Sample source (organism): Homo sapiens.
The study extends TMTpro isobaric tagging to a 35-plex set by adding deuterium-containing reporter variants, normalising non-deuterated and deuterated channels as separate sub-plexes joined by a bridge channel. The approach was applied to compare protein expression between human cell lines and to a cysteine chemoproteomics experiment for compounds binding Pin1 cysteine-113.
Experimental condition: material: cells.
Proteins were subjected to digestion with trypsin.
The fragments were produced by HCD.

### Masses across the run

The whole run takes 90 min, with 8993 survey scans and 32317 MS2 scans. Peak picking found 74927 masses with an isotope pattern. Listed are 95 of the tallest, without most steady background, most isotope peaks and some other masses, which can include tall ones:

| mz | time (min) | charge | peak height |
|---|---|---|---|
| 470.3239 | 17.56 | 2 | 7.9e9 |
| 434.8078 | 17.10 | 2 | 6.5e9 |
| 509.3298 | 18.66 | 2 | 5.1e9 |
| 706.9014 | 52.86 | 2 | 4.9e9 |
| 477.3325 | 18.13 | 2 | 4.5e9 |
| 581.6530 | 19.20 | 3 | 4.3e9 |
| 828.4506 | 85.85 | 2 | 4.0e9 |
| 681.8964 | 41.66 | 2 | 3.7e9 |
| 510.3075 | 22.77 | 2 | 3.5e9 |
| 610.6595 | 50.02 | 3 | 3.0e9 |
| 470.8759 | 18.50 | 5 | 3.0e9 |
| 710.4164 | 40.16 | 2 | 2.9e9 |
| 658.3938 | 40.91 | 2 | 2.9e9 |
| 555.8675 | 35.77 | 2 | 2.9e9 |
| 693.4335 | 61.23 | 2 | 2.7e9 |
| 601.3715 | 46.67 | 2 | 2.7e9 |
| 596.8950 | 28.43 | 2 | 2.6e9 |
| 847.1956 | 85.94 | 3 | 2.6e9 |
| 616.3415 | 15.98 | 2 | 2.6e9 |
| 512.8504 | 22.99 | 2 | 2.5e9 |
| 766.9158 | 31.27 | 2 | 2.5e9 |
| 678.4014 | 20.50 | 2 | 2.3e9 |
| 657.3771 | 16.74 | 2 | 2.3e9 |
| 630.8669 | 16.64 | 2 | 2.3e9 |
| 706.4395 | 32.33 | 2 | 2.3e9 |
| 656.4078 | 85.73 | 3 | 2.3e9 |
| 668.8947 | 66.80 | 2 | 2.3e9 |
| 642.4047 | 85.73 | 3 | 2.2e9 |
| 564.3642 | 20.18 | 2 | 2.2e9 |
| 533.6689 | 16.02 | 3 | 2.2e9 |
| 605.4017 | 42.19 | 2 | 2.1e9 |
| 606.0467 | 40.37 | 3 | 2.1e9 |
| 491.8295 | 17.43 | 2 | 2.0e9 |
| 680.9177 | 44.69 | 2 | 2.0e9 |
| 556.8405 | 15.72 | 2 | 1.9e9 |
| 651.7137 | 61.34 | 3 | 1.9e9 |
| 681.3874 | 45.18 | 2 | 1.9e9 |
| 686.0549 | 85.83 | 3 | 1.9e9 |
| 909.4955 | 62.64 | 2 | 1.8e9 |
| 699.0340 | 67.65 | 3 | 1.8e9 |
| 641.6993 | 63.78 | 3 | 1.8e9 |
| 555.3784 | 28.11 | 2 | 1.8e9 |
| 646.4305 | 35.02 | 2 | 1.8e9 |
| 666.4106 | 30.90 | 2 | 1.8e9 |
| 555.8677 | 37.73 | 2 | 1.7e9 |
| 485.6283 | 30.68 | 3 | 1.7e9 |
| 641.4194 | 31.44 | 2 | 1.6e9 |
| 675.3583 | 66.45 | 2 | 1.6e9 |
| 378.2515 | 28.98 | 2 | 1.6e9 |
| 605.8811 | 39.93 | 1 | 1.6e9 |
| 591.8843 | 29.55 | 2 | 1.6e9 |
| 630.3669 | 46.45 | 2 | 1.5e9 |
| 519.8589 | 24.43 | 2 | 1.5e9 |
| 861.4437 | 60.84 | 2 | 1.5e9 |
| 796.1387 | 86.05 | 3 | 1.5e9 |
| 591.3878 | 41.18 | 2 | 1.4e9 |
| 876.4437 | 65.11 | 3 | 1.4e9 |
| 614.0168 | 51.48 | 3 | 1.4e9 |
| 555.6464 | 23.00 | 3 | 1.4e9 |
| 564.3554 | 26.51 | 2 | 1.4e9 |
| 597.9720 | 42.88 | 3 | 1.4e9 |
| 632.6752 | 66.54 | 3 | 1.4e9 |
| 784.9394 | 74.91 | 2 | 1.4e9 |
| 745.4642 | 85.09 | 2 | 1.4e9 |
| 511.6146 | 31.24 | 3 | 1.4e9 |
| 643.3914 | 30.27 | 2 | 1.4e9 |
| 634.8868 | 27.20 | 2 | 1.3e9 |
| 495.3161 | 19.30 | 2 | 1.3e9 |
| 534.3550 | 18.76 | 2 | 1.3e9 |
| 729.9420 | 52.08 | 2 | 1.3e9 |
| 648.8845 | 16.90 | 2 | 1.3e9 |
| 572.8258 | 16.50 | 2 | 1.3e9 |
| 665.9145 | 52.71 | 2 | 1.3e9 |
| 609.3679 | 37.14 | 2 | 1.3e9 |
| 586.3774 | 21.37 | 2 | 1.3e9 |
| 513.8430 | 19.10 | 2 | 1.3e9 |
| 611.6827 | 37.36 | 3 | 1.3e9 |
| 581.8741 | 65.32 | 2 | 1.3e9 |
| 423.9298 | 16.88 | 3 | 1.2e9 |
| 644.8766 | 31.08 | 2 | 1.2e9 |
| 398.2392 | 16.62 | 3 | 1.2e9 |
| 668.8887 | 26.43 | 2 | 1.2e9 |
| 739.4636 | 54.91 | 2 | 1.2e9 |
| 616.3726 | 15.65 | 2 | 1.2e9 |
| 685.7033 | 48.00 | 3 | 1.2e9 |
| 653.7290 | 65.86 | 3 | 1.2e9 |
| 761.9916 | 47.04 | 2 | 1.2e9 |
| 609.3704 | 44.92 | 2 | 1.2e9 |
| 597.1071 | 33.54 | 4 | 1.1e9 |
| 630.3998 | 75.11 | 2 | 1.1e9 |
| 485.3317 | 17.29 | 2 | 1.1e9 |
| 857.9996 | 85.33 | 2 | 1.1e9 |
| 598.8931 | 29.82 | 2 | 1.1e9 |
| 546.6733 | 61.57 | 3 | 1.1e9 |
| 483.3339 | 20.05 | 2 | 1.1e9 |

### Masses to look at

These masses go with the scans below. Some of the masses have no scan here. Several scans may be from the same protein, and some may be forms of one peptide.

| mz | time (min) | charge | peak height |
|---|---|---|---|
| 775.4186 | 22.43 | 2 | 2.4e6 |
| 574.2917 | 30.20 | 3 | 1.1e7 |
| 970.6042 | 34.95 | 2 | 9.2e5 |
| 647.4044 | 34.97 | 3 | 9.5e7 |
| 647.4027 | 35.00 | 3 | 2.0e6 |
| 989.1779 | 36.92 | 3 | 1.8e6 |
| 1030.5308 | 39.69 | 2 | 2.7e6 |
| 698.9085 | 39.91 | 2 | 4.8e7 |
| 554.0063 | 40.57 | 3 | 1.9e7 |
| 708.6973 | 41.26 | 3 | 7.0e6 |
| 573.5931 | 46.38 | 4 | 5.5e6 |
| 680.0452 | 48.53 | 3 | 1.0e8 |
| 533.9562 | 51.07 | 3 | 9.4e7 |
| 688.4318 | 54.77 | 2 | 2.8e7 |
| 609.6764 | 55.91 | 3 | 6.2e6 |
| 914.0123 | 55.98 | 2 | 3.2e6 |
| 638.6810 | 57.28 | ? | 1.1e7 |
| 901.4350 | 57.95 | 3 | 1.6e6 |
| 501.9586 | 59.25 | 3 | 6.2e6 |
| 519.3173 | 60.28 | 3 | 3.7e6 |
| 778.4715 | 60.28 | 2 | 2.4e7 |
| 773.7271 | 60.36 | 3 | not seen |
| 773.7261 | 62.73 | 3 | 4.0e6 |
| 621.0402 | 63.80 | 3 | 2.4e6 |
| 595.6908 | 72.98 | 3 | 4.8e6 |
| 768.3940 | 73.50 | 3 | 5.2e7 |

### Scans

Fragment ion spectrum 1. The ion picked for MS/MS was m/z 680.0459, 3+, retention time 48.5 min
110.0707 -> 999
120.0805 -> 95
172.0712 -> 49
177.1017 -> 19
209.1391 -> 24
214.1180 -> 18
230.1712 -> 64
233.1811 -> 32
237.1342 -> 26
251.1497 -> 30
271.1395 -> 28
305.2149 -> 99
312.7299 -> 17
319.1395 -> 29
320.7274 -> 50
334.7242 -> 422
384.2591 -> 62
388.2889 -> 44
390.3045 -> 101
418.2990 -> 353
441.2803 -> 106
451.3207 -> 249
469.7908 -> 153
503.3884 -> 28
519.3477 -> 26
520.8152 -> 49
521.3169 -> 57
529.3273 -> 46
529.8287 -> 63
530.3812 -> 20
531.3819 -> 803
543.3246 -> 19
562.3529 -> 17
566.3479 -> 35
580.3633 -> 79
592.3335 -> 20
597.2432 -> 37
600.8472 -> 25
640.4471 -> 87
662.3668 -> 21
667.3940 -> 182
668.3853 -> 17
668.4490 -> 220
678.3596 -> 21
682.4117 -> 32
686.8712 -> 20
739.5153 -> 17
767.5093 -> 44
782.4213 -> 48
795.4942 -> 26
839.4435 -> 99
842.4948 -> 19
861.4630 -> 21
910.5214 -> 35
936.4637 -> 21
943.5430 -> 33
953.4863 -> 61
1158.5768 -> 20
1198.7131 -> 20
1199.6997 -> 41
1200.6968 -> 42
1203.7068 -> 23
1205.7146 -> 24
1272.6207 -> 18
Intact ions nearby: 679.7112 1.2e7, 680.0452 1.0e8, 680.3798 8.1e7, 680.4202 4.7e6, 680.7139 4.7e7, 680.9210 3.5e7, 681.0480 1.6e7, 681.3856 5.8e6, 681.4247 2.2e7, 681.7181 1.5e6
Candidate: (tmtpro)-ILHVNGFNGDSEK(tmtpro)
ID confidence: firm
Other candidates: none found
From: Isoform Gnas-2 of Guanine nucleotide-binding protein G(s) subunit alpha isoforms short (GNAS, P63092-2)
Identified fragments:
110.0707,imm. H
120.0805,imm. F
172.0712,internal NG
209.1391,internal HV-CO
214.1180,internal VN
237.1342,internal HV
251.1497,internal LH
271.1395,internal VNG
305.2149,intact tag
319.1395,internal NGF
334.7242,b3(2+)
384.2591,b4(2+)
390.3045,a1
418.2990,b1
441.2803,b5(2+)
451.3207,y1
469.7908,b6(2+)
503.3884,a2
531.3819,b2
543.3246,b7(2+)
562.3529,y2-H2O
580.3633,y2
640.4471,a3
667.3940,y3
739.5153,a4
767.5093,b4
782.4213,y4
839.4435,y5
936.4637,y6-NH3
953.4863,y6

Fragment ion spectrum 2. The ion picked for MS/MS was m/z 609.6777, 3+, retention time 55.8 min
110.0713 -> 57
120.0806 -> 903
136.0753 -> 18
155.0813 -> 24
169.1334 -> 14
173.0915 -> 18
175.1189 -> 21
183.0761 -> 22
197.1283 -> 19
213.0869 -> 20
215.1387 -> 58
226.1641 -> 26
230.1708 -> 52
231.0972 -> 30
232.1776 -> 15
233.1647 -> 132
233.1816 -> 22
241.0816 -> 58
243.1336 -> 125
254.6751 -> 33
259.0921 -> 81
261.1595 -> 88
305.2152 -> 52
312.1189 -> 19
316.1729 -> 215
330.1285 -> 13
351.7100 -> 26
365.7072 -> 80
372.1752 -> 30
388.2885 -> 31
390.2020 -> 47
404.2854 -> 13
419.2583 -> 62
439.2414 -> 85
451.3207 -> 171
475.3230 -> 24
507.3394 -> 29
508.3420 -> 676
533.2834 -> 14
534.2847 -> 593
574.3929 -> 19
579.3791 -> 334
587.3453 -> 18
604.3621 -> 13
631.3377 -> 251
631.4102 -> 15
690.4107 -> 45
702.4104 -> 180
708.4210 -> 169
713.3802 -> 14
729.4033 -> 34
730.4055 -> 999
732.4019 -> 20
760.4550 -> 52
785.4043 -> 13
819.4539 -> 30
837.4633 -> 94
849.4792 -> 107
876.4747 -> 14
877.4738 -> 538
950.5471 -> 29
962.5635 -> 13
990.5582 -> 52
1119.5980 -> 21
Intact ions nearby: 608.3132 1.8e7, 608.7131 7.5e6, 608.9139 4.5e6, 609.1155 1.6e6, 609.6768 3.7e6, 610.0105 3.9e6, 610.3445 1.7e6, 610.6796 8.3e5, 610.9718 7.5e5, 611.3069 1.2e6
Candidate: (tmtpro)-NDPVFLEEAGK(tmtpro)
ID confidence: firm
Other candidates: none found
From: Fanconi anemia group J protein (BRIP1, Q9BX63)
Identified fragments:
120.0806,imm. F
169.1334,internal PV-CO
197.1283,internal PV
213.0869,internal DP
215.1387,internal LE-CO
226.1641,y1(2+)
231.0972,internal EE-CO
233.1647,internal FL-CO
241.0816,internal EE-H2O
243.1336,internal LE
254.6751,y2(2+)
259.0921,internal EE
261.1595,internal FL
305.2152,intact tag
312.1189,internal EEA-H2O
330.1285,internal EEA
372.1752,internal LEE
390.2020,internal FLE
419.2583,b1
451.3207,y1
508.3420,y2
534.2847,b2
579.3791,y3
631.3377,b3
690.4107,y4-H2O
702.4104,a4
708.4210,y4
713.3802,b4-NH3
730.4055,b4
819.4539,y5-H2O
837.4633,y5
849.4792,a5
877.4738,b5
950.5471,y6
962.5635,a6
990.5582,b6
1119.5980,b7

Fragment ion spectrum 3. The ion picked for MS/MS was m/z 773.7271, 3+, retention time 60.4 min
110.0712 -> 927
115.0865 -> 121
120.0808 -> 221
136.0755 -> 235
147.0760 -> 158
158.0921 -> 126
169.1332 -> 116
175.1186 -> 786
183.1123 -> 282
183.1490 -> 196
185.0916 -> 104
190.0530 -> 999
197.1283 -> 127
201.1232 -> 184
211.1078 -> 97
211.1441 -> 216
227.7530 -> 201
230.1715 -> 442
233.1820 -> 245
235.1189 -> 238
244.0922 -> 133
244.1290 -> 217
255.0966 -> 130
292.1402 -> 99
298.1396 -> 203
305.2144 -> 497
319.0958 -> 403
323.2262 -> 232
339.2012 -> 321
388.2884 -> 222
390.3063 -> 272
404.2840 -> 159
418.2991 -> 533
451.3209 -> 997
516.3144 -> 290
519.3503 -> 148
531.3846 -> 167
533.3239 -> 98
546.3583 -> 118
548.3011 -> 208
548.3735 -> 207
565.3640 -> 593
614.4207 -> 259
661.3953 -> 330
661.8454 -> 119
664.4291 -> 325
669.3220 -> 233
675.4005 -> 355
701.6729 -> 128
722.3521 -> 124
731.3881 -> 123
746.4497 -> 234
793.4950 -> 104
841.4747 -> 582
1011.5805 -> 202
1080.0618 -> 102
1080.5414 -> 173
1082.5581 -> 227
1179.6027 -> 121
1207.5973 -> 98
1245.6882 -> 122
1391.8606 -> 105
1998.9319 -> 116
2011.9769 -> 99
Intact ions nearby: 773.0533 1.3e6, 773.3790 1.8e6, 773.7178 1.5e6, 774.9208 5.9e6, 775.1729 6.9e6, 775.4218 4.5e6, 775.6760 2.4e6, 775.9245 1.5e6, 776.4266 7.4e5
Candidate: (ac)-M(ox)EVSPLQPVNENMQVNK(tmtpro)
ID confidence: good
Other candidates: none found
From: DNA topoisomerase 2-alpha (TOP2A, P11388)
Identified fragments:
190.0530,b1
255.0966,b2-CH4SO
305.2144,intact tag
319.0958,b2
339.2012,internal PLQ
451.3209,y1
565.3640,y2
664.4291,y3

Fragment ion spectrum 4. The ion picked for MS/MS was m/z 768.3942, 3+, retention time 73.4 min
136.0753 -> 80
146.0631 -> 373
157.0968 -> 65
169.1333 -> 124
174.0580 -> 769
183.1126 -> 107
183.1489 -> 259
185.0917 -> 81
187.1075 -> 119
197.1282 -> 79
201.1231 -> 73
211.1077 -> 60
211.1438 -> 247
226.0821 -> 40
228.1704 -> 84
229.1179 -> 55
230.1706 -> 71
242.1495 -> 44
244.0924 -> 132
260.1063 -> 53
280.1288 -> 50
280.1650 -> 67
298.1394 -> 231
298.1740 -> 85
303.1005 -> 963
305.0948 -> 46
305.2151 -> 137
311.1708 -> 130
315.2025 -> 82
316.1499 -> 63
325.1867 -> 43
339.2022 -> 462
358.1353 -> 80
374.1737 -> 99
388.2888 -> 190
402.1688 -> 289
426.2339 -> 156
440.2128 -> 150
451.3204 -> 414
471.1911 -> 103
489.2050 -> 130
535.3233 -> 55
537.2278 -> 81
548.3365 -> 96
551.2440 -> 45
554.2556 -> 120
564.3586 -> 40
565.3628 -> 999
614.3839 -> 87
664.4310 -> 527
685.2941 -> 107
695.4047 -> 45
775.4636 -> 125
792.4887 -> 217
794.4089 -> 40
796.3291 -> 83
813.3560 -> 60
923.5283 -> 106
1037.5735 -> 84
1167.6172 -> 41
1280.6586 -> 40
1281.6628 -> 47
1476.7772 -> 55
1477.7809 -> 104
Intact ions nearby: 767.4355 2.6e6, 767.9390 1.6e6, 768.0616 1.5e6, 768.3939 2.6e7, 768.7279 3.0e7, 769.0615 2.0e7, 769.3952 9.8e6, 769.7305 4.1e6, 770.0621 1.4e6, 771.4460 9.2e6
Against scan 3, this peptide measures about 16.00 Da lighter. Shared peaks include that scan's y1, y2 and y3. Shifted by that mass: scan 3's b1 to 174.0580, b2 to 303.1005.
Candidate: (ac)-MEVSPLQPVNENMQVNK(tmtpro)
ID confidence: firm
Other candidates: none found
From: DNA topoisomerase 2-alpha (TOP2A, P11388)
Identified fragments:
146.0631,a1
157.0968,internal SP-CO
169.1333,internal PV-CO
174.0580,b1
183.1489,internal PL-CO
185.0917,internal SP
187.1075,internal VS
197.1282,internal PV
201.1231,internal EV-CO
211.1077,internal EV-H2O
211.1438,internal PL
226.0821,internal NE-H2O
229.1179,internal EV
242.1495,internal LQ
244.0924,internal NE
260.1063,internal MQ
280.1650,internal SPL-H2O
298.1394,internal EVS-H2O
298.1740,internal SPL
303.1005,b2
305.2151,intact tag
311.1708,internal PVN
316.1499,internal EVS
325.1867,internal QPV
339.2022,internal PLQ
358.1353,internal NEN
374.1737,a3
402.1688,b3
426.2339,internal SPLQ
440.2128,internal PVNE
451.3204,y1
471.1911,b4-H2O
489.2050,b4
535.3233,internal PLQPV
548.3365,y2-NH3
554.2556,internal PVNEN
565.3628,y2
664.4310,y3
685.2941,internal PVNENM
775.4636,y4-NH3
792.4887,y4
794.4089,y11-NH3(2+)
923.5283,y5
1037.5735,y6
1280.6586,y8
1281.6628,y8+i
1476.7772,y10

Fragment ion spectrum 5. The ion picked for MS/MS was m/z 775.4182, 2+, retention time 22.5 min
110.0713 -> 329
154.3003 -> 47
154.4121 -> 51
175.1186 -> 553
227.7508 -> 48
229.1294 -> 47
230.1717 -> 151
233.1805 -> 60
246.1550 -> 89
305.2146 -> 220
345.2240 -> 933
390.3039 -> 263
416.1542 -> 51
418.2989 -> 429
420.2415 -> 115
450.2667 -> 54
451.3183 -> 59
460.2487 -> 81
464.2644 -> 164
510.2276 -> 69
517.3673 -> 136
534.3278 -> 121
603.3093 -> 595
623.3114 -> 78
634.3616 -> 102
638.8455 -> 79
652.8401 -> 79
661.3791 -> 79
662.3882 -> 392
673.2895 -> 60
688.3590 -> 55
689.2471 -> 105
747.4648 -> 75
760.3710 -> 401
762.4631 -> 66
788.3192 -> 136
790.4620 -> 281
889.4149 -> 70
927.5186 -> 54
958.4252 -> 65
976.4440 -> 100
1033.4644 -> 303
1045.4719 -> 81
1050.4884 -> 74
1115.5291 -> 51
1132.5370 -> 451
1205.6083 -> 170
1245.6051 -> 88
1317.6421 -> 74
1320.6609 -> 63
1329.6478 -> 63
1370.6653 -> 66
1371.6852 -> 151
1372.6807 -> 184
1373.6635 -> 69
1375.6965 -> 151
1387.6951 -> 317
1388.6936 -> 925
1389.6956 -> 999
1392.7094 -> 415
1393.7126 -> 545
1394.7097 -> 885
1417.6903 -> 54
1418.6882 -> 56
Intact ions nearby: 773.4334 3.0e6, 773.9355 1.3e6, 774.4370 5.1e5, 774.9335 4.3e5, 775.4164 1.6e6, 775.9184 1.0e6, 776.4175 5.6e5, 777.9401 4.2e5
Candidate: (tmtpro)-IVGSEHYDVAR
ID confidence: firm
Other candidates: none found
From: ATP synthase F(1) complex subunit beta, mitochondrial (ATP5F1B, P06576)
Identified fragments:
110.0713,imm. H
175.1186,y1
229.1294,y2-NH3
246.1550,y2
305.2146,intact tag
345.2240,y3
390.3039,a1
416.1542,internal HYD
418.2989,b1
460.2487,y4
464.2644,b6(2+)
517.3673,b2
603.3093,b8(2+)
623.3114,y5
652.8401,b9(2+)
688.3590,b10(2+)
760.3710,y6
762.4631,a5
790.4620,b5
889.4149,y7
927.5186,b6
958.4252,y8-H2O
976.4440,y8
1033.4644,y9
1132.5370,y10
1205.6083,b8
1375.6965,b10

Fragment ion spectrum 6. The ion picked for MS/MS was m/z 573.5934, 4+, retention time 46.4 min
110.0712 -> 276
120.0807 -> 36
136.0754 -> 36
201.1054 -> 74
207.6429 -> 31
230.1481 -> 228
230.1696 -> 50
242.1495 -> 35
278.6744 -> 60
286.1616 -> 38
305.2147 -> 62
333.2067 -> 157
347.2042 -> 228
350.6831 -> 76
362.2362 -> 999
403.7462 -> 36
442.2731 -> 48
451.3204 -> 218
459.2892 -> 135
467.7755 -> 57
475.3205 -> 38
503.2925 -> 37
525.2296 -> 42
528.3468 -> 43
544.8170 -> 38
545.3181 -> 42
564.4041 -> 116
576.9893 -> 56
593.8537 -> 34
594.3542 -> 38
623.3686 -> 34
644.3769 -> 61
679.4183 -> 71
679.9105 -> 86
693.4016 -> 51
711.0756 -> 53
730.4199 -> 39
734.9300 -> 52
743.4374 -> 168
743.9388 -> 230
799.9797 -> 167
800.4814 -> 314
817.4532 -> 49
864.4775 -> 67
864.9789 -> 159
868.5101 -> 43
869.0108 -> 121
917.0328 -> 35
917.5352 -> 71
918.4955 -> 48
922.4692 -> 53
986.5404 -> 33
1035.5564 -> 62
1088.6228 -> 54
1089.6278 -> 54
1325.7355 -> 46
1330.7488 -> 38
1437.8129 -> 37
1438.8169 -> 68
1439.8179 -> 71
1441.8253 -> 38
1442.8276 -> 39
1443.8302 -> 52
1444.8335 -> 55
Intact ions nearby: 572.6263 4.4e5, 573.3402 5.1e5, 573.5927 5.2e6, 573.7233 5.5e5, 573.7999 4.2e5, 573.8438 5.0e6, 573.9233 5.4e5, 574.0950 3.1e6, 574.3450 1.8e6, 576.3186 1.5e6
Candidate: (tmtpro)-GPPHLQIRPPSQDLK(tmtpro)
ID confidence: firm
Other candidates: none found
From: Endoplasmic reticulum mannosyl-oligosaccharide 1,2-alpha-mannosidase (MAN1B1, Q9UKM7)
Identified fragments:
110.0712,imm. H
242.1495,internal LQ
305.2147,intact tag
347.2042,b4(2+)
362.2362,b1
403.7462,b5(2+)
451.3204,y1
459.2892,b2
467.7755,b6(2+)
525.2296,internal PPSQD
528.3468,a3
544.8170,y7(2+)
545.3181,y7(2+)+i
564.4041,y2
593.8537,b8-NH3(2+)
594.3542,b8-NH3(2+)+i
693.4016,b4
734.9300,y10-NH3(2+)
743.4374,y10(2+)
743.9388,y10(2+)+i
799.9797,y11(2+)
800.4814,y11(2+)+i
864.4775,b13(2+)
868.5101,y12(2+)
917.0328,y13(2+)
917.5352,y13(2+)+i
1088.6228,y7
1089.6278,y7+i

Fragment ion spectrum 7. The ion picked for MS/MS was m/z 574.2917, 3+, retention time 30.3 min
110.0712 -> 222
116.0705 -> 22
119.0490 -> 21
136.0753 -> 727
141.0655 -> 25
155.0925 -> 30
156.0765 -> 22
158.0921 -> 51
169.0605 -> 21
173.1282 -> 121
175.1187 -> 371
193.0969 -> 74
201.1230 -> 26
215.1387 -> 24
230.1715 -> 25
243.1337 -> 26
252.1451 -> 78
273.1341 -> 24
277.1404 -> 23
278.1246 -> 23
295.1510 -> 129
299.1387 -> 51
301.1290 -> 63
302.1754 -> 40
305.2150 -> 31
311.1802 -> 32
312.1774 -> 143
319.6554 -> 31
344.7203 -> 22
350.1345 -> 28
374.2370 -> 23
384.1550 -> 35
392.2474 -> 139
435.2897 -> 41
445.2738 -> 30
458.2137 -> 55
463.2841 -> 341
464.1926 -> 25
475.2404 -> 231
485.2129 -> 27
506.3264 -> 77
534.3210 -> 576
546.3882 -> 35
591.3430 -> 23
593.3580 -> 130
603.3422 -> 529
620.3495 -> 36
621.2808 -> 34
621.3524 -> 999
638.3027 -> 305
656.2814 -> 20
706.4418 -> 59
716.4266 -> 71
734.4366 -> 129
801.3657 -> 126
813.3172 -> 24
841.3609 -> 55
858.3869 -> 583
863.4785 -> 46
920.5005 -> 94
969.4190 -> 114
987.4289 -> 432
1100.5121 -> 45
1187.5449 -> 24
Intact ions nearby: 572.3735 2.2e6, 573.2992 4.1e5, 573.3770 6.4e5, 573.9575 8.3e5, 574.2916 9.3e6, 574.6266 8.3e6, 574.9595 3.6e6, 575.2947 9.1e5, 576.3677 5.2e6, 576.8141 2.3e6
Candidate: (tmtpro)-SAASIEGYYYHR
ID confidence: firm
Other candidates: none found
From: Glucose-induced degradation protein 4 homolog (GID4, Q8IVV7)
Identified fragments:
110.0712,imm. H
136.0753,imm. Y
158.0921,y1-NH3
173.1282,internal SI-CO
175.1187,y1
201.1230,internal SI
215.1387,internal IE-CO
243.1337,internal IE
273.1341,internal YH-CO
295.1510,y2-NH3
301.1290,internal YH
305.2150,intact tag
312.1774,y2
319.6554,y4(2+)
350.1345,internal EGY
384.1550,internal GYY
392.2474,b1
435.2897,a2
445.2738,b2-H2O
458.2137,y3-NH3
463.2841,b2
464.1926,internal YYH
475.2404,y3
485.2129,y7-H2O(2+)
506.3264,a3
534.3210,b3
593.3580,a4
603.3422,b4-H2O
621.2808,y4-NH3
621.3524,b4
638.3027,y4
706.4418,a5
716.4266,b5-H2O
734.4366,b5
801.3657,y5
841.3609,y6-NH3
858.3869,y6
863.4785,b6
920.5005,b7
969.4190,y7-H2O
987.4289,y7
1100.5121,y8
1187.5449,y9

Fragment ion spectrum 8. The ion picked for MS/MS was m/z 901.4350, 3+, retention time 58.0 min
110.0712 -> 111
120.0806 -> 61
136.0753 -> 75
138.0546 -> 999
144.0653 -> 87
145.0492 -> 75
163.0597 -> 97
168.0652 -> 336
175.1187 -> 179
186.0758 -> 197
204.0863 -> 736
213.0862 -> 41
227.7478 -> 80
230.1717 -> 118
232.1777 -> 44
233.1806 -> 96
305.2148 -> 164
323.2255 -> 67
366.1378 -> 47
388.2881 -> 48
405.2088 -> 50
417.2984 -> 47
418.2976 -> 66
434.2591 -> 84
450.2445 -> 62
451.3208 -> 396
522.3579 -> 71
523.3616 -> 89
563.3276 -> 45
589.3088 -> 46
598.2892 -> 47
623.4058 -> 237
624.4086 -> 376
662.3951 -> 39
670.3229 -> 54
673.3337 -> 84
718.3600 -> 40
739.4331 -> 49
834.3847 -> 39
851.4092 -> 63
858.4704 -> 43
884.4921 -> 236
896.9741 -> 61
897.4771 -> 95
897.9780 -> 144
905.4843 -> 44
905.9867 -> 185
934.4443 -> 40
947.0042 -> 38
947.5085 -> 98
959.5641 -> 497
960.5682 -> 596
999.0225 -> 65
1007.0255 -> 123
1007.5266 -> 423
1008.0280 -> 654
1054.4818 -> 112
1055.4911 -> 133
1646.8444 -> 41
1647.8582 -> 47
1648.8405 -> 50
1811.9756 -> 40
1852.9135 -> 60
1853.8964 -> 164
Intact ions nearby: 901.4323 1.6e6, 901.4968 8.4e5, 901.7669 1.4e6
Candidate: (tmtpro)-EN(HexNAc2Hex3)TSDPSLVIAFGR
ID confidence: good
Other candidates: none found
From: Lysosome-associated membrane glycoprotein 1 (LAMP1, P11279)
Identified fragments:
120.0806,imm. F
138.0546,HexNAc fragment oxonium
144.0653,HexNAc fragment oxonium
168.0652,HexNAc-2H2O oxonium
175.1187,y1
186.0758,HexNAc-H2O oxonium
204.0863,HexNAc oxonium
305.2148,intact tag
366.1378,HexHexNAc oxonium
434.2591,b1
450.2445,y4
563.3276,y5
662.3951,y6
718.3600,b4-H2O
834.3847,b5-NH3
851.4092,b5
905.4843,Y0(2+)
959.5641,y9
960.5682,y9+i
1007.0255,Y1(2+)

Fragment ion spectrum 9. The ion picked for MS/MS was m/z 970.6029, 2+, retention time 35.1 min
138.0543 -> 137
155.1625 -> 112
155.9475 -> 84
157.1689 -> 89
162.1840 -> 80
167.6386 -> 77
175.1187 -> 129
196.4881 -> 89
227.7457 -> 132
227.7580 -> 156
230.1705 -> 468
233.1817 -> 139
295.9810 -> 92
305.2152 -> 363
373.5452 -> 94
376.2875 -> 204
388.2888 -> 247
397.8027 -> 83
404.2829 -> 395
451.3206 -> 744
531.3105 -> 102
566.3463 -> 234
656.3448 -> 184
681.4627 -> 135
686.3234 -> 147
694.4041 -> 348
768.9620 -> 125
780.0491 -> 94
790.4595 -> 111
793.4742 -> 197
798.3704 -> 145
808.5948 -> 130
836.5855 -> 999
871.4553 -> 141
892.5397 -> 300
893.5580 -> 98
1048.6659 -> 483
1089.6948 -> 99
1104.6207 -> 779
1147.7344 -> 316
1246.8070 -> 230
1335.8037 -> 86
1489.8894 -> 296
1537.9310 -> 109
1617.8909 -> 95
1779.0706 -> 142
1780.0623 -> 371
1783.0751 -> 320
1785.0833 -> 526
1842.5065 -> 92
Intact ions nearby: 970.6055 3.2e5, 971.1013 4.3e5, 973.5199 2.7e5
Candidate: (tmtpro)-VK(tmtpro)PDVVQDK(tmtpro)
ID confidence: firm
Other candidates: none found
From: RRP15-like protein (RRP15, Q9Y3B9)
Identified fragments:
305.2152,intact tag
376.2875,a1
404.2829,b1
451.3206,y1
566.3463,y2
694.4041,y3
768.9620,y8(2+)
793.4742,y4
808.5948,a2
836.5855,b2
892.5397,y5
1048.6659,b4
1104.6207,y7
1147.7344,b5
1246.8070,b6
1489.8894,b8

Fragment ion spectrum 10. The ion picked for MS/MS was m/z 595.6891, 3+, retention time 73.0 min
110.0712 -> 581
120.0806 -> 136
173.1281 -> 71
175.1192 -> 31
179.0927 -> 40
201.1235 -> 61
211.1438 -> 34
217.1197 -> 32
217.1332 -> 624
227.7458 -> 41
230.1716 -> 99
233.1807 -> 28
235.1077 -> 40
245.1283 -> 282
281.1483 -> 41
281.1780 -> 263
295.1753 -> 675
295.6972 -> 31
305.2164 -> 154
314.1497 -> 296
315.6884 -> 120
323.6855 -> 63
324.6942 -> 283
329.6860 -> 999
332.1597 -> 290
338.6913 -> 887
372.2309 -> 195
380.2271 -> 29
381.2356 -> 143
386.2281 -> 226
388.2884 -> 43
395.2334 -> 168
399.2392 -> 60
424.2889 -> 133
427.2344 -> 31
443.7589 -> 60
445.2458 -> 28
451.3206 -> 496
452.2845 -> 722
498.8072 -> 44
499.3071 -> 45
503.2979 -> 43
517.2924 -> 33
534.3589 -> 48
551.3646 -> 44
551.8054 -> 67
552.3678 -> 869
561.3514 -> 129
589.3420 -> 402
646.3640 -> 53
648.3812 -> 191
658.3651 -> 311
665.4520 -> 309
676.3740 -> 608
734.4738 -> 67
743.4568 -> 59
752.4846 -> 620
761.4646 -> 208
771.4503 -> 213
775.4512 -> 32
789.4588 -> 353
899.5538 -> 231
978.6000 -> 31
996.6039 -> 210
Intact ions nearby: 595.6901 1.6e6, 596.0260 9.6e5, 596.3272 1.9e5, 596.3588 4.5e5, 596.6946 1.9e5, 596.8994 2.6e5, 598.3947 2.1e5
Candidate: (tmtpro)-FHSLPFSLTK(tmtpro)
ID confidence: firm
Other candidates: none found
From: Ubiquitin carboxyl-terminal hydrolase CYLD (CYLD, Q9NQC7)
Identified fragments:
110.0712,imm. H
120.0806,imm. F
173.1281,internal SL-CO
201.1235,internal SL
211.1438,internal LP
217.1332,internal PF-CO
235.1077,internal FS
245.1283,internal PF
295.1753,b2(2+)
305.2164,intact tag
314.1497,internal PFS-H2O
329.6860,b3-H2O(2+)
332.1597,internal PFS
338.6913,b3(2+)
386.2281,b4-H2O(2+)
395.2334,b4(2+)
424.2889,a1
443.7589,b5(2+)
445.2458,internal SLPF
451.3206,y1
452.2845,b1
498.8072,y6(2+)
499.3071,y6(2+)+i
517.2924,b6(2+)
534.3589,y2-H2O
551.8054,b7-H2O(2+)
552.3678,y2
561.3514,a2
589.3420,b2
648.3812,a3
658.3651,b3-H2O
665.4520,y3
676.3740,b3
734.4738,y4-H2O
752.4846,y4
761.4646,a4
771.4503,b4-H2O
789.4588,b4
899.5538,y5
978.6000,y6-H2O
996.6039,y6

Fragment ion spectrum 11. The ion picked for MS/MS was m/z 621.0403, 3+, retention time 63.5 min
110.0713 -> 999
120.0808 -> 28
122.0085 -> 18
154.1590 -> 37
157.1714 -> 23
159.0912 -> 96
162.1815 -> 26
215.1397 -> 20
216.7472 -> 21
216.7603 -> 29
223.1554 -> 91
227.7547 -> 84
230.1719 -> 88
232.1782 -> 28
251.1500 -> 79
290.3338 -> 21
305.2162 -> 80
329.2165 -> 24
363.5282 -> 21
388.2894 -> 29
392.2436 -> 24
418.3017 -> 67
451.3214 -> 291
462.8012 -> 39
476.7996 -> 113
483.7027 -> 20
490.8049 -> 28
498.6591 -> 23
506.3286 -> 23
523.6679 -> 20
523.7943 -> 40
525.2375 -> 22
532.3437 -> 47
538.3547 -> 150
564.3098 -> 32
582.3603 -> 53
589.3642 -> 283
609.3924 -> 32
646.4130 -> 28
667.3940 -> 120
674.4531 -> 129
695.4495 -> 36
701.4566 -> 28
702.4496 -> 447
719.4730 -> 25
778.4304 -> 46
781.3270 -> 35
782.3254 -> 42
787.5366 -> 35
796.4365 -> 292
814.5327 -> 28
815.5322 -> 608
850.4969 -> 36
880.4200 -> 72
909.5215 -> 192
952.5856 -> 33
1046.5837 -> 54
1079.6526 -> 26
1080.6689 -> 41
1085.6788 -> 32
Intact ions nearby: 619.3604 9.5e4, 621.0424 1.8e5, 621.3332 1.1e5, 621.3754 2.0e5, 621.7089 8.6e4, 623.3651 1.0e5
Candidate: (tmtpro)-LNGILHIEESK(tmtpro)
ID confidence: firm
Other candidates: none found
From: Fanconi anemia group J protein (BRIP1, Q9BX63)
Identified fragments:
110.0713,imm. H
223.1554,internal LH-CO
251.1500,internal LH
305.2162,intact tag
418.3017,b1
451.3214,y1
476.7996,b6(2+)
523.7943,y6(2+)
532.3437,b2
538.3547,y2
589.3642,b3
667.3940,y3
674.4531,a4
702.4496,b4
778.4304,y4-H2O
787.5366,a5
796.4365,y4
815.5322,b5
909.5215,y5
952.5856,b6
1046.5837,y6

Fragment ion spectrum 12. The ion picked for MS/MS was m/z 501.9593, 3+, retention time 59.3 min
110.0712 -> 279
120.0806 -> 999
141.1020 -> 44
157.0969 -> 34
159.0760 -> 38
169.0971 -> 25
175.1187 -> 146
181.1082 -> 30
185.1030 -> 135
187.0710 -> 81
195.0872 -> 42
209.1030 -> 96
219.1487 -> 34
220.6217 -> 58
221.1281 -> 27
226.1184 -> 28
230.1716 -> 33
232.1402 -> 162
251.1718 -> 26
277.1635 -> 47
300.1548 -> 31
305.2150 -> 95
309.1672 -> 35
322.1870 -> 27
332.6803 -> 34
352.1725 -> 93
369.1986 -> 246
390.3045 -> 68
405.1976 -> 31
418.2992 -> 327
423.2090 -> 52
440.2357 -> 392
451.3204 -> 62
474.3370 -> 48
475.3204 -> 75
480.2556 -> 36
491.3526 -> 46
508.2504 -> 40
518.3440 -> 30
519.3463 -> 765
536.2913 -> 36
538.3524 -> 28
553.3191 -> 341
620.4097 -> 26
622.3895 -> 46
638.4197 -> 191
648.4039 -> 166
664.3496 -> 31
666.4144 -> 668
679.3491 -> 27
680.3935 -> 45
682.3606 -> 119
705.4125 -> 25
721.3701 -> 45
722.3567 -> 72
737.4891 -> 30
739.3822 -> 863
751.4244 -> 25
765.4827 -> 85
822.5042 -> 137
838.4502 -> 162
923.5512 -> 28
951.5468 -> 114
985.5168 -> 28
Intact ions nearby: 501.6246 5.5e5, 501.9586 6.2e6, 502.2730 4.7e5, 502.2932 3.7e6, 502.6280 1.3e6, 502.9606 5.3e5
Candidate: (tmtpro)-LTFVGELAHGR
ID confidence: firm
Other candidates: none found
From: Endoplasmic reticulum mannosyl-oligosaccharide 1,2-alpha-mannosidase (MAN1B1, Q9UKM7)
Identified fragments:
110.0712,imm. H
120.0806,imm. F
157.0969,internal VG
159.0760,internal GE-CO
175.1187,y1
181.1082,internal AH-CO
185.1030,y3(2+)
187.0710,internal GE
195.0872,internal HG
209.1030,internal AH
220.6217,y4(2+)
232.1402,y2
277.1635,y5(2+)
300.1548,internal GEL
305.2150,intact tag
322.1870,internal LAH
332.6803,y6-H2O(2+)
352.1725,y3-NH3
369.1986,y3
390.3045,a1
418.2992,b1
423.2090,y4-NH3
440.2357,y4
491.3526,a2
519.3463,b2
536.2913,y5-NH3
553.3191,y5
638.4197,a3
648.4039,b3-H2O
664.3496,y6-H2O
666.4144,b3
682.3606,y6
721.3701,y7-H2O
722.3567,y7-NH3
737.4891,a4
739.3822,y7
765.4827,b4
822.5042,b5
838.4502,y8
923.5512,a6
951.5468,b6
985.5168,y9

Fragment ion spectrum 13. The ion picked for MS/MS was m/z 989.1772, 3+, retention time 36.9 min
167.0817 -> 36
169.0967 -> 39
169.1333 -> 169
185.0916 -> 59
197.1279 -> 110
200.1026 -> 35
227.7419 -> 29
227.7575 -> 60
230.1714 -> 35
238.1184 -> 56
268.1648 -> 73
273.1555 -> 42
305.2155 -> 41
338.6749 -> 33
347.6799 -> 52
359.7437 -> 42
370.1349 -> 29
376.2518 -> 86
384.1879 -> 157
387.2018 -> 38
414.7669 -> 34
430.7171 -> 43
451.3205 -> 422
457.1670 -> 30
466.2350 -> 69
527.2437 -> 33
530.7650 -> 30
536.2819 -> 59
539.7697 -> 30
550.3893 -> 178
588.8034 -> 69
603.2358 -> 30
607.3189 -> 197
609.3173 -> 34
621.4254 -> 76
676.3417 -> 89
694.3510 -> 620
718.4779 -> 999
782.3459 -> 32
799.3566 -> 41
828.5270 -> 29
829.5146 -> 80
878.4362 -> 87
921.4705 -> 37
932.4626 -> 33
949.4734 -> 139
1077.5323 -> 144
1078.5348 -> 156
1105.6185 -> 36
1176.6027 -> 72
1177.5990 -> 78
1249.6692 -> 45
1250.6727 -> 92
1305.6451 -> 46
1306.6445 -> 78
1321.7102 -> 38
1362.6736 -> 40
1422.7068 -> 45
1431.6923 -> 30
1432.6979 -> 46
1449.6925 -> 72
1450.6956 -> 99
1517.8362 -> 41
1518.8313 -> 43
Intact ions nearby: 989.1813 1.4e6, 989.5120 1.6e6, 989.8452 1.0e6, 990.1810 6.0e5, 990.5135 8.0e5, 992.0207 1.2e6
Candidate: (tmtpro)-AC(cam)ASPSAQVEGSPVAGSDGSQPAVK(tmtpro)
ID confidence: firm
Other candidates: none found
From: Leucine-rich repeat and WD repeat-containing protein 1 (LRWD1, Q9UFC0)
Identified fragments:
167.0817,internal SP-H2O
169.0967,internal PA
169.1333,internal PV-CO
185.0916,internal SP
197.1279,internal PV
200.1026,internal AQ
268.1648,internal PVA
305.2155,intact tag
359.7437,y4(2+)
376.2518,b1
384.1879,internal PSAQ
451.3205,y1
527.2437,internal PVAGSD
536.2819,b2
550.3893,y2
607.3189,b3
621.4254,y3
676.3417,b4-H2O
694.3510,b4
718.4779,y4
829.5146,y5-NH3
878.4362,b6
949.4734,b7
1077.5323,b8
1078.5348,b8+i
1105.6185,y8
1176.6027,b9
1177.5990,b9+i
1249.6692,y10
1305.6451,b10
1362.6736,b11
1431.6923,b12-H2O
1432.6979,b12-H2O+i
1449.6925,b12
1450.6956,b12+i

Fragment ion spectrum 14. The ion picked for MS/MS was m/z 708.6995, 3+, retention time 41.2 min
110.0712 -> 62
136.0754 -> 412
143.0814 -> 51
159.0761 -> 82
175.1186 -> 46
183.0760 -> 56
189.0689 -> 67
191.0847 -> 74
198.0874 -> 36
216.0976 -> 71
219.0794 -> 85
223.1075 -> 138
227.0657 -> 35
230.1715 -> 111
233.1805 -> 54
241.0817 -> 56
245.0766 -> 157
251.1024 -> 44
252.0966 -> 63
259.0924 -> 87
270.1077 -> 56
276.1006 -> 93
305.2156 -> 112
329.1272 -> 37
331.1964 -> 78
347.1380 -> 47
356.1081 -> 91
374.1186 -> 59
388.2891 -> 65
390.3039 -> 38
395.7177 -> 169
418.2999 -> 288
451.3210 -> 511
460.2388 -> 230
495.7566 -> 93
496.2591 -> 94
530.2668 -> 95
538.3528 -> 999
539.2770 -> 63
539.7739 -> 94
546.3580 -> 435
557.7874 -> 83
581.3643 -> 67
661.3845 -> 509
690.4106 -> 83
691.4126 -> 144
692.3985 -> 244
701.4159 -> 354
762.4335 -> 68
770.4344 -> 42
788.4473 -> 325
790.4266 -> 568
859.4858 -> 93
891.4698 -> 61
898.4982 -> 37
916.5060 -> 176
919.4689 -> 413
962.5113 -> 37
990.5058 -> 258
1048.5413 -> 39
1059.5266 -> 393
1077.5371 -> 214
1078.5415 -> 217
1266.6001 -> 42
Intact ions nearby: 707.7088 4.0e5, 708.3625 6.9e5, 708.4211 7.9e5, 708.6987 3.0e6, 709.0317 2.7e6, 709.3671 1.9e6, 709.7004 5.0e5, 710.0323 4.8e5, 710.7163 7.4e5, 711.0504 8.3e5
Candidate: (tmtpro)-LQDEEASMGASYSK(tmtpro)
ID confidence: firm
Other candidates: none found
From: Fanconi anemia group D2 protein (FANCD2, Q9BXW9)
Identified fragments:
136.0754,imm. Y
159.0761,internal AS
189.0689,internal MG
191.0847,internal SM-CO
198.0874,internal GAS-H2O
216.0976,internal GAS
219.0794,internal SM
223.1075,internal SY-CO
227.0657,internal DE-H2O
241.0817,internal EE-H2O
245.0766,internal DE
251.1024,internal SY
259.0924,internal EE
276.1006,internal SMG
305.2156,intact tag
347.1380,internal ASMG
356.1081,internal DEE-H2O
374.1186,internal DEE
390.3039,a1
418.2999,b1
451.3210,y1
538.3528,y2
546.3580,b2
661.3845,b3
701.4159,y3
762.4335,a4
770.4344,y4-H2O
788.4473,y4
790.4266,b4
859.4858,y5
891.4698,a5
898.4982,y6-H2O
916.5060,y6
919.4689,b5
962.5113,a6
990.5058,b6
1059.5266,b7-H2O
1077.5371,b7
1078.5415,b7+i

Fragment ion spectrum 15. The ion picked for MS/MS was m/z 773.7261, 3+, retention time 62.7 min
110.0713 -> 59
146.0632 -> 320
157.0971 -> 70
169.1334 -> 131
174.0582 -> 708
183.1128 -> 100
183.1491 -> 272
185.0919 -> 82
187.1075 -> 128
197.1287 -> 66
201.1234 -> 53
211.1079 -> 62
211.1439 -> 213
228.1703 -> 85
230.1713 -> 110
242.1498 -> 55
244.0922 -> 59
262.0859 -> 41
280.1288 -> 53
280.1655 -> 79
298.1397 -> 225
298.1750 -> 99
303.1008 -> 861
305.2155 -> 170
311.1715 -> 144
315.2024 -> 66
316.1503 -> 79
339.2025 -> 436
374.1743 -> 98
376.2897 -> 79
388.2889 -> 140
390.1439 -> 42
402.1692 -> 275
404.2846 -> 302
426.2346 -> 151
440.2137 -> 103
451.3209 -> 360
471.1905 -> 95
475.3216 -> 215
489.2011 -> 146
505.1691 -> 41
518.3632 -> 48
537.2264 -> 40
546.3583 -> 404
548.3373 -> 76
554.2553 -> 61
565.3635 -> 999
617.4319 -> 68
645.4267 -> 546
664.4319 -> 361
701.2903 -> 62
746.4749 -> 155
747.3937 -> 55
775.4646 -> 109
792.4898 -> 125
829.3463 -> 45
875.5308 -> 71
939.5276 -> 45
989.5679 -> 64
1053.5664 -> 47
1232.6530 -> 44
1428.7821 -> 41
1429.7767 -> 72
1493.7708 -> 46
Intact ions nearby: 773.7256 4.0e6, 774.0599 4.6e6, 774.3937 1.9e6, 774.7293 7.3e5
Same precursor as scan 3, but 2 min later. A modification may sit on another residue here, which would move the fragments between the two sites. Shared peaks include that scan's y1, y2 and y3.
Candidate: (ac)-MEVSPLQPVNENM(ox)QVNK(tmtpro)
ID confidence: firm
Other candidates: none found
From: DNA topoisomerase 2-alpha (TOP2A, P11388)
Identified fragments:
146.0632,a1
157.0971,internal SP-CO
169.1334,internal PV-CO
174.0582,b1
183.1491,internal PL-CO
185.0919,internal SP
187.1075,internal VS
197.1287,internal PV
211.1439,internal PL
242.1498,internal LQ
244.0922,internal NE
262.0859,internal NM(ox)
280.1655,internal SPL-H2O
298.1397,internal EVS-H2O
298.1750,internal SPL
303.1008,b2
305.2155,intact tag
311.1715,internal PVN
316.1503,internal EVS
339.2025,internal PLQ
374.1743,a3
390.1439,internal NM(ox)Q
402.1692,b3
426.2346,internal SPLQ
440.2137,internal PVNE
451.3209,y1
471.1905,b4-H2O
489.2011,b4
505.1691,internal NENM(ox)
548.3373,y2-NH3
554.2553,internal PVNEN
565.3635,y2
664.4319,y3
701.2903,internal PVNENM(ox)
775.4646,y4-NH3
792.4898,y4
875.5308,y5-CH4SO
939.5276,y5
989.5679,y6-CH4SO
1053.5664,y6
1232.6530,y8-CH4SO
1428.7821,y10-CH4SO

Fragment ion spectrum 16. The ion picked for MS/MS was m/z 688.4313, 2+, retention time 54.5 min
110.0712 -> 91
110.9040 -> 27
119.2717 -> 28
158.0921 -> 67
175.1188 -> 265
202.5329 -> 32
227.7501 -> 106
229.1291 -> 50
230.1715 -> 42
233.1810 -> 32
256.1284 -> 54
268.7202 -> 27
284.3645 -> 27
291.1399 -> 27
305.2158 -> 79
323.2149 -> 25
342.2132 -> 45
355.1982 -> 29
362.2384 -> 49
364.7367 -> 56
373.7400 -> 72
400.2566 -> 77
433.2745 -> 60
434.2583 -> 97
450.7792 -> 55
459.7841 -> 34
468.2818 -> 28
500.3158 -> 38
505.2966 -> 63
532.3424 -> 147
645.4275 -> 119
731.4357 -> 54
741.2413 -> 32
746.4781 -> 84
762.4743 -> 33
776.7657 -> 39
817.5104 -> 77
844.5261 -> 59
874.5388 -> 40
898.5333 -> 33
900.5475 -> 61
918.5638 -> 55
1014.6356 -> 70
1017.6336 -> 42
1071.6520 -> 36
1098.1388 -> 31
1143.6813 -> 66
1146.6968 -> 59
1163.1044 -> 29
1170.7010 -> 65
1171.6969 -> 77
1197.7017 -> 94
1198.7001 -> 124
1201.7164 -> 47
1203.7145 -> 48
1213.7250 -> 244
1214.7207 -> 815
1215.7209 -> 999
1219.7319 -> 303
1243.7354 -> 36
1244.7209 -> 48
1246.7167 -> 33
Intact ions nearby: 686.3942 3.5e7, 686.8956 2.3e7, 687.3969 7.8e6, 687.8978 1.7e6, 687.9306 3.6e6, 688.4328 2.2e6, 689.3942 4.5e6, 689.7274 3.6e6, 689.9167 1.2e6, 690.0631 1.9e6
Candidate: (tmtpro)-GAVLTATVLAR
ID confidence: firm
Other candidates: none found
From: Intercellular adhesion molecule 5 (ICAM5, Q9UMF0)
Identified fragments:
158.0921,y1-NH3
175.1188,y1
229.1291,y2-NH3
305.2158,intact tag
342.2132,y3-NH3
362.2384,b1
433.2745,b2
532.3424,b3
645.4275,b4
731.4357,y7
746.4781,b5
817.5104,b6
844.5261,y8
900.5475,b7-H2O
918.5638,b7
1014.6356,y10
1017.6336,b8

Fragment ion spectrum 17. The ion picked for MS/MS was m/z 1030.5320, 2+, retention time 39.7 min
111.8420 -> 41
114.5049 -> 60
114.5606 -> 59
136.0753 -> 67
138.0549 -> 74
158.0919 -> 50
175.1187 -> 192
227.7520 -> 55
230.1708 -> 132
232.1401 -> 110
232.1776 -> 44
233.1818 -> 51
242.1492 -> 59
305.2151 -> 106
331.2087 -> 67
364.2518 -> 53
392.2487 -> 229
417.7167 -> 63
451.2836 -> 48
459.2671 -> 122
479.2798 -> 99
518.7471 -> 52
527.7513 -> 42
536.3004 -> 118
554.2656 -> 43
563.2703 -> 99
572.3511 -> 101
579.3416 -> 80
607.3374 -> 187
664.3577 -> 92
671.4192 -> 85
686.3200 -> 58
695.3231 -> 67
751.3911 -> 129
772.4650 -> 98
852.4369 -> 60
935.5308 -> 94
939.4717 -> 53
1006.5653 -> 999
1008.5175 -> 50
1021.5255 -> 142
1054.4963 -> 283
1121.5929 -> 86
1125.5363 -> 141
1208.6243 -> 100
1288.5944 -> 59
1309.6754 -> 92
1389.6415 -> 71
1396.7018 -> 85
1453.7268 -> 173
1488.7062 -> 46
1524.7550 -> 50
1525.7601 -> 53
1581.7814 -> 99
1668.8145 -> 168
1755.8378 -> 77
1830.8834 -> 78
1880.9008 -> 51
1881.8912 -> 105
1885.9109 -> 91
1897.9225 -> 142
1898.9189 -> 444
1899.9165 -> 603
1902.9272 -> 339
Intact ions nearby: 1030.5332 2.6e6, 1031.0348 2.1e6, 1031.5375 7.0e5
Candidate: (tmtpro)-SSGAGSTSDAYTVIQVGR
ID confidence: firm
Other candidates: none found
From: Rab11 family-interacting protein 5 (RAB11FIP5, Q9BXF6)
Identified fragments:
136.0753,imm. Y
158.0919,y1-NH3
175.1187,y1
232.1401,y2
242.1492,internal IQ
305.2151,intact tag
331.2087,y3
364.2518,a1
392.2487,b1
451.2836,a2
459.2671,y4
479.2798,b2
536.3004,b3
572.3511,y5
579.3416,a4
607.3374,b4
664.3577,b5
671.4192,y6
751.3911,b6
772.4650,y7
852.4369,b7
935.5308,y8
939.4717,b8
1006.5653,y9
1021.5255,p-H2O(2+)
1054.4963,b9
1121.5929,y10
1125.5363,b10
1208.6243,y11
1288.5944,b11
1309.6754,y12
1389.6415,b12
1396.7018,y13
1453.7268,y14
1488.7062,b13
1524.7550,y15
1525.7601,y15+i
1581.7814,y16
1668.8145,y17

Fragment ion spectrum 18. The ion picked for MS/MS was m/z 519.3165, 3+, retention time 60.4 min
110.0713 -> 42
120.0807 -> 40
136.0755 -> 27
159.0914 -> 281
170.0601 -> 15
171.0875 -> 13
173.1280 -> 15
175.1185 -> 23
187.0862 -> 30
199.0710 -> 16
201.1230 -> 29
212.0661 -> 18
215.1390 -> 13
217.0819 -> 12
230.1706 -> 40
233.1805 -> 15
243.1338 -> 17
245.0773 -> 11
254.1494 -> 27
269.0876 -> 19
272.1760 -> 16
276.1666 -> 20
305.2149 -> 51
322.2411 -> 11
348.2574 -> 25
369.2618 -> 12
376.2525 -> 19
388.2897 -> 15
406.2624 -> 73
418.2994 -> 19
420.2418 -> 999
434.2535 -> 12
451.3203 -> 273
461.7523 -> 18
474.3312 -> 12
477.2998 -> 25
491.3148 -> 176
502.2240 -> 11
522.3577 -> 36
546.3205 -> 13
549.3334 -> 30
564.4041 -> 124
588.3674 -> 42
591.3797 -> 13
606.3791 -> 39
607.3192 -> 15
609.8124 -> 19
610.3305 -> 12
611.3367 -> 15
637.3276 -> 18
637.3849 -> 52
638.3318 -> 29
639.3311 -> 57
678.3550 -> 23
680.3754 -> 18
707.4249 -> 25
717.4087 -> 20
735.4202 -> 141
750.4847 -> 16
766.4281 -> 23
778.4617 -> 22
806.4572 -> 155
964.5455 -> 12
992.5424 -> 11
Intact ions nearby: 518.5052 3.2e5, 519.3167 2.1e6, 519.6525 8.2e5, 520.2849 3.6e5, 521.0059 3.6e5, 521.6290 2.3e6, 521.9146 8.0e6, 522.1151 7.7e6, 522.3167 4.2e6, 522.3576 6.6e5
Candidate: (tmtpro)-TISEAWIK(tmtpro)
ID confidence: firm
Other candidates: none found
From: Fanconi anemia group D2 protein (FANCD2, Q9BXW9)
Identified fragments:
159.0914,imm. W
305.2149,intact tag
406.2624,b1
451.3203,y1
564.4041,y2
588.3674,b3-H2O
606.3791,b3
707.4249,a4
717.4087,b4-H2O
735.4202,b4
750.4847,y3
778.4617,a5
806.4572,b5
964.5455,a6
992.5424,b6

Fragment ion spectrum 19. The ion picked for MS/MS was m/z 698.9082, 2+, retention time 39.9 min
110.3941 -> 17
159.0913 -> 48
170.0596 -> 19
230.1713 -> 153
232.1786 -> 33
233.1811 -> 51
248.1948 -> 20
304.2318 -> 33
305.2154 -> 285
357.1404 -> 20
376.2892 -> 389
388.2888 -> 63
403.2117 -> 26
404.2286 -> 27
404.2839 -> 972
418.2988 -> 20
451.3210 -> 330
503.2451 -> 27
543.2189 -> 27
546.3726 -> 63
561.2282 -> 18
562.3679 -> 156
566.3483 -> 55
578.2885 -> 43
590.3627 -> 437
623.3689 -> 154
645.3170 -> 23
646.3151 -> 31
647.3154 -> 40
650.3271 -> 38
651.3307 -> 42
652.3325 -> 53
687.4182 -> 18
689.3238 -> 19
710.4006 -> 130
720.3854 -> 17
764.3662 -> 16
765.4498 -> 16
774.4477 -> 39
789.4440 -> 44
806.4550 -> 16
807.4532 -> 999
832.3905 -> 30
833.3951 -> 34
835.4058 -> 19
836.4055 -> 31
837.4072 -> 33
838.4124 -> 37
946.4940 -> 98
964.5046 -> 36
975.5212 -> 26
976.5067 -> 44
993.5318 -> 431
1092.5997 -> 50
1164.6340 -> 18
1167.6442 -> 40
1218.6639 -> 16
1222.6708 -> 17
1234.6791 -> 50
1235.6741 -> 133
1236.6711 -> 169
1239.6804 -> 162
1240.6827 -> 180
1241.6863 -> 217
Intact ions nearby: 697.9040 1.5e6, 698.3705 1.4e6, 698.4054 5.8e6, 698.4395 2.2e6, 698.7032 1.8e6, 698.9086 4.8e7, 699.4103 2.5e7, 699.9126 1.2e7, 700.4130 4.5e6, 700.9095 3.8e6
Candidate: (tmtpro)-VWPSGDK(tmtpro)
ID confidence: firm
Other candidates: none found
From: Fanconi anemia group D2 protein (FANCD2, Q9BXW9)
Identified fragments:
159.0913,imm. W
305.2154,intact tag
357.1404,internal PSGD
376.2892,a1
404.2286,y5(2+)
404.2839,b1
451.3210,y1
562.3679,a2
566.3483,y2
590.3627,b2
623.3689,y3
687.4182,b3
710.4006,y4
774.4477,b4
789.4440,y5-H2O
807.4532,y5
946.4940,b6
975.5212,y6-H2O
976.5067,y6-NH3
993.5318,y6

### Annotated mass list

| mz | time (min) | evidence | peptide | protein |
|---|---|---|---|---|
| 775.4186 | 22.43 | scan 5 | (tmtpro)-IVGSEHYDVAR | ATP5F1B |
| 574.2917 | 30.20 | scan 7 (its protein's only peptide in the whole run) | (tmtpro)-SAASIEGYYYHR | GID4 (rests on one peptide) |
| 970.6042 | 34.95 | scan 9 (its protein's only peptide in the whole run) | (tmtpro)-VK(tmtpro)PDVVQDK(tmtpro) | RRP15 (rests on one peptide) |
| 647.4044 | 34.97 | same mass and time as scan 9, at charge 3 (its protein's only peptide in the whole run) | (tmtpro)-VK(tmtpro)PDVVQDK(tmtpro) | RRP15 (rests on one peptide) |
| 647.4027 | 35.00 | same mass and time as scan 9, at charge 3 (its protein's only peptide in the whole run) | (tmtpro)-VK(tmtpro)PDVVQDK(tmtpro) | RRP15 (rests on one peptide) |
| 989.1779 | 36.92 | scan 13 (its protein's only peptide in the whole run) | (tmtpro)-AC(cam)ASPSAQVEGSPVAGSDGSQPAVK(tmtpro) | LRWD1 (rests on one peptide) |
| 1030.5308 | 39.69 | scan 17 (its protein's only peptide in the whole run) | (tmtpro)-SSGAGSTSDAYTVIQVGR | RAB11FIP5 (rests on one peptide) |
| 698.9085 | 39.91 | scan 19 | (tmtpro)-VWPSGDK(tmtpro) | FANCD2 |
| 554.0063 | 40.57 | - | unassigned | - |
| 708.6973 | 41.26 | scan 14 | (tmtpro)-LQDEEASMGASYSK(tmtpro) | FANCD2 |
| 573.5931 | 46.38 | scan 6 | (tmtpro)-GPPHLQIRPPSQDLK(tmtpro) | MAN1B1 |
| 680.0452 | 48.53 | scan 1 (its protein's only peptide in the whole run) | (tmtpro)-ILHVNGFNGDSEK(tmtpro) | GNAS (rests on one peptide) |
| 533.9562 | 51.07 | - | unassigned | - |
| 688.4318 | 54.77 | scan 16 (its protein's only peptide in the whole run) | (tmtpro)-GAVLTATVLAR | ICAM5 (rests on one peptide) |
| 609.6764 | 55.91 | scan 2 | (tmtpro)-NDPVFLEEAGK(tmtpro) | BRIP1 |
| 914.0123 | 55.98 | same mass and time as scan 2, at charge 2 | (tmtpro)-NDPVFLEEAGK(tmtpro) | BRIP1 |
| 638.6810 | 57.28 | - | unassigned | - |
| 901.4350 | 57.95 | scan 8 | (tmtpro)-EN(HexNAc2Hex3)TSDPSLVIAFGR | LAMP1 |
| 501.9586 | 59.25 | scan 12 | (tmtpro)-LTFVGELAHGR | MAN1B1 |
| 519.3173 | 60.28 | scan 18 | (tmtpro)-TISEAWIK(tmtpro) | FANCD2 |
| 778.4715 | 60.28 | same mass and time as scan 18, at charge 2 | (tmtpro)-TISEAWIK(tmtpro) | FANCD2 |
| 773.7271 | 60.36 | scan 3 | (ac)-M(ox)EVSPLQPVNENMQVNK(tmtpro) | TOP2A |
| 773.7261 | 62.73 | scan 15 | (ac)-MEVSPLQPVNENM(ox)QVNK(tmtpro) | TOP2A |
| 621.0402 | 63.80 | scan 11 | (tmtpro)-LNGILHIEESK(tmtpro) | BRIP1 |
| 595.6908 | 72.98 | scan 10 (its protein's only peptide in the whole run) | (tmtpro)-FHSLPFSLTK(tmtpro) | CYLD (rests on one peptide) |
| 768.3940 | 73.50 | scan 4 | (ac)-MEVSPLQPVNENMQVNK(tmtpro) | TOP2A |

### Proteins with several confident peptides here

- Scans 2 and 11: 2 peptides of Fanconi anemia group J protein (BRIP1, Q9BX63). These scans cover residues 969-979 and 1195-1205 of its 1249 residues.
- Scans 6 and 12: 2 peptides of Endoplasmic reticulum mannosyl-oligosaccharide 1,2-alpha-mannosidase (MAN1B1, Q9UKM7). These scans cover residues 164-178 and 507-517 of its 699 residues.
- Scans 14, 18 and 19: 3 peptides of Fanconi anemia group D2 protein (FANCD2, Q9BXW9). These scans cover residues 120-133, 359-366 and 1166-1172 of its 1451 residues.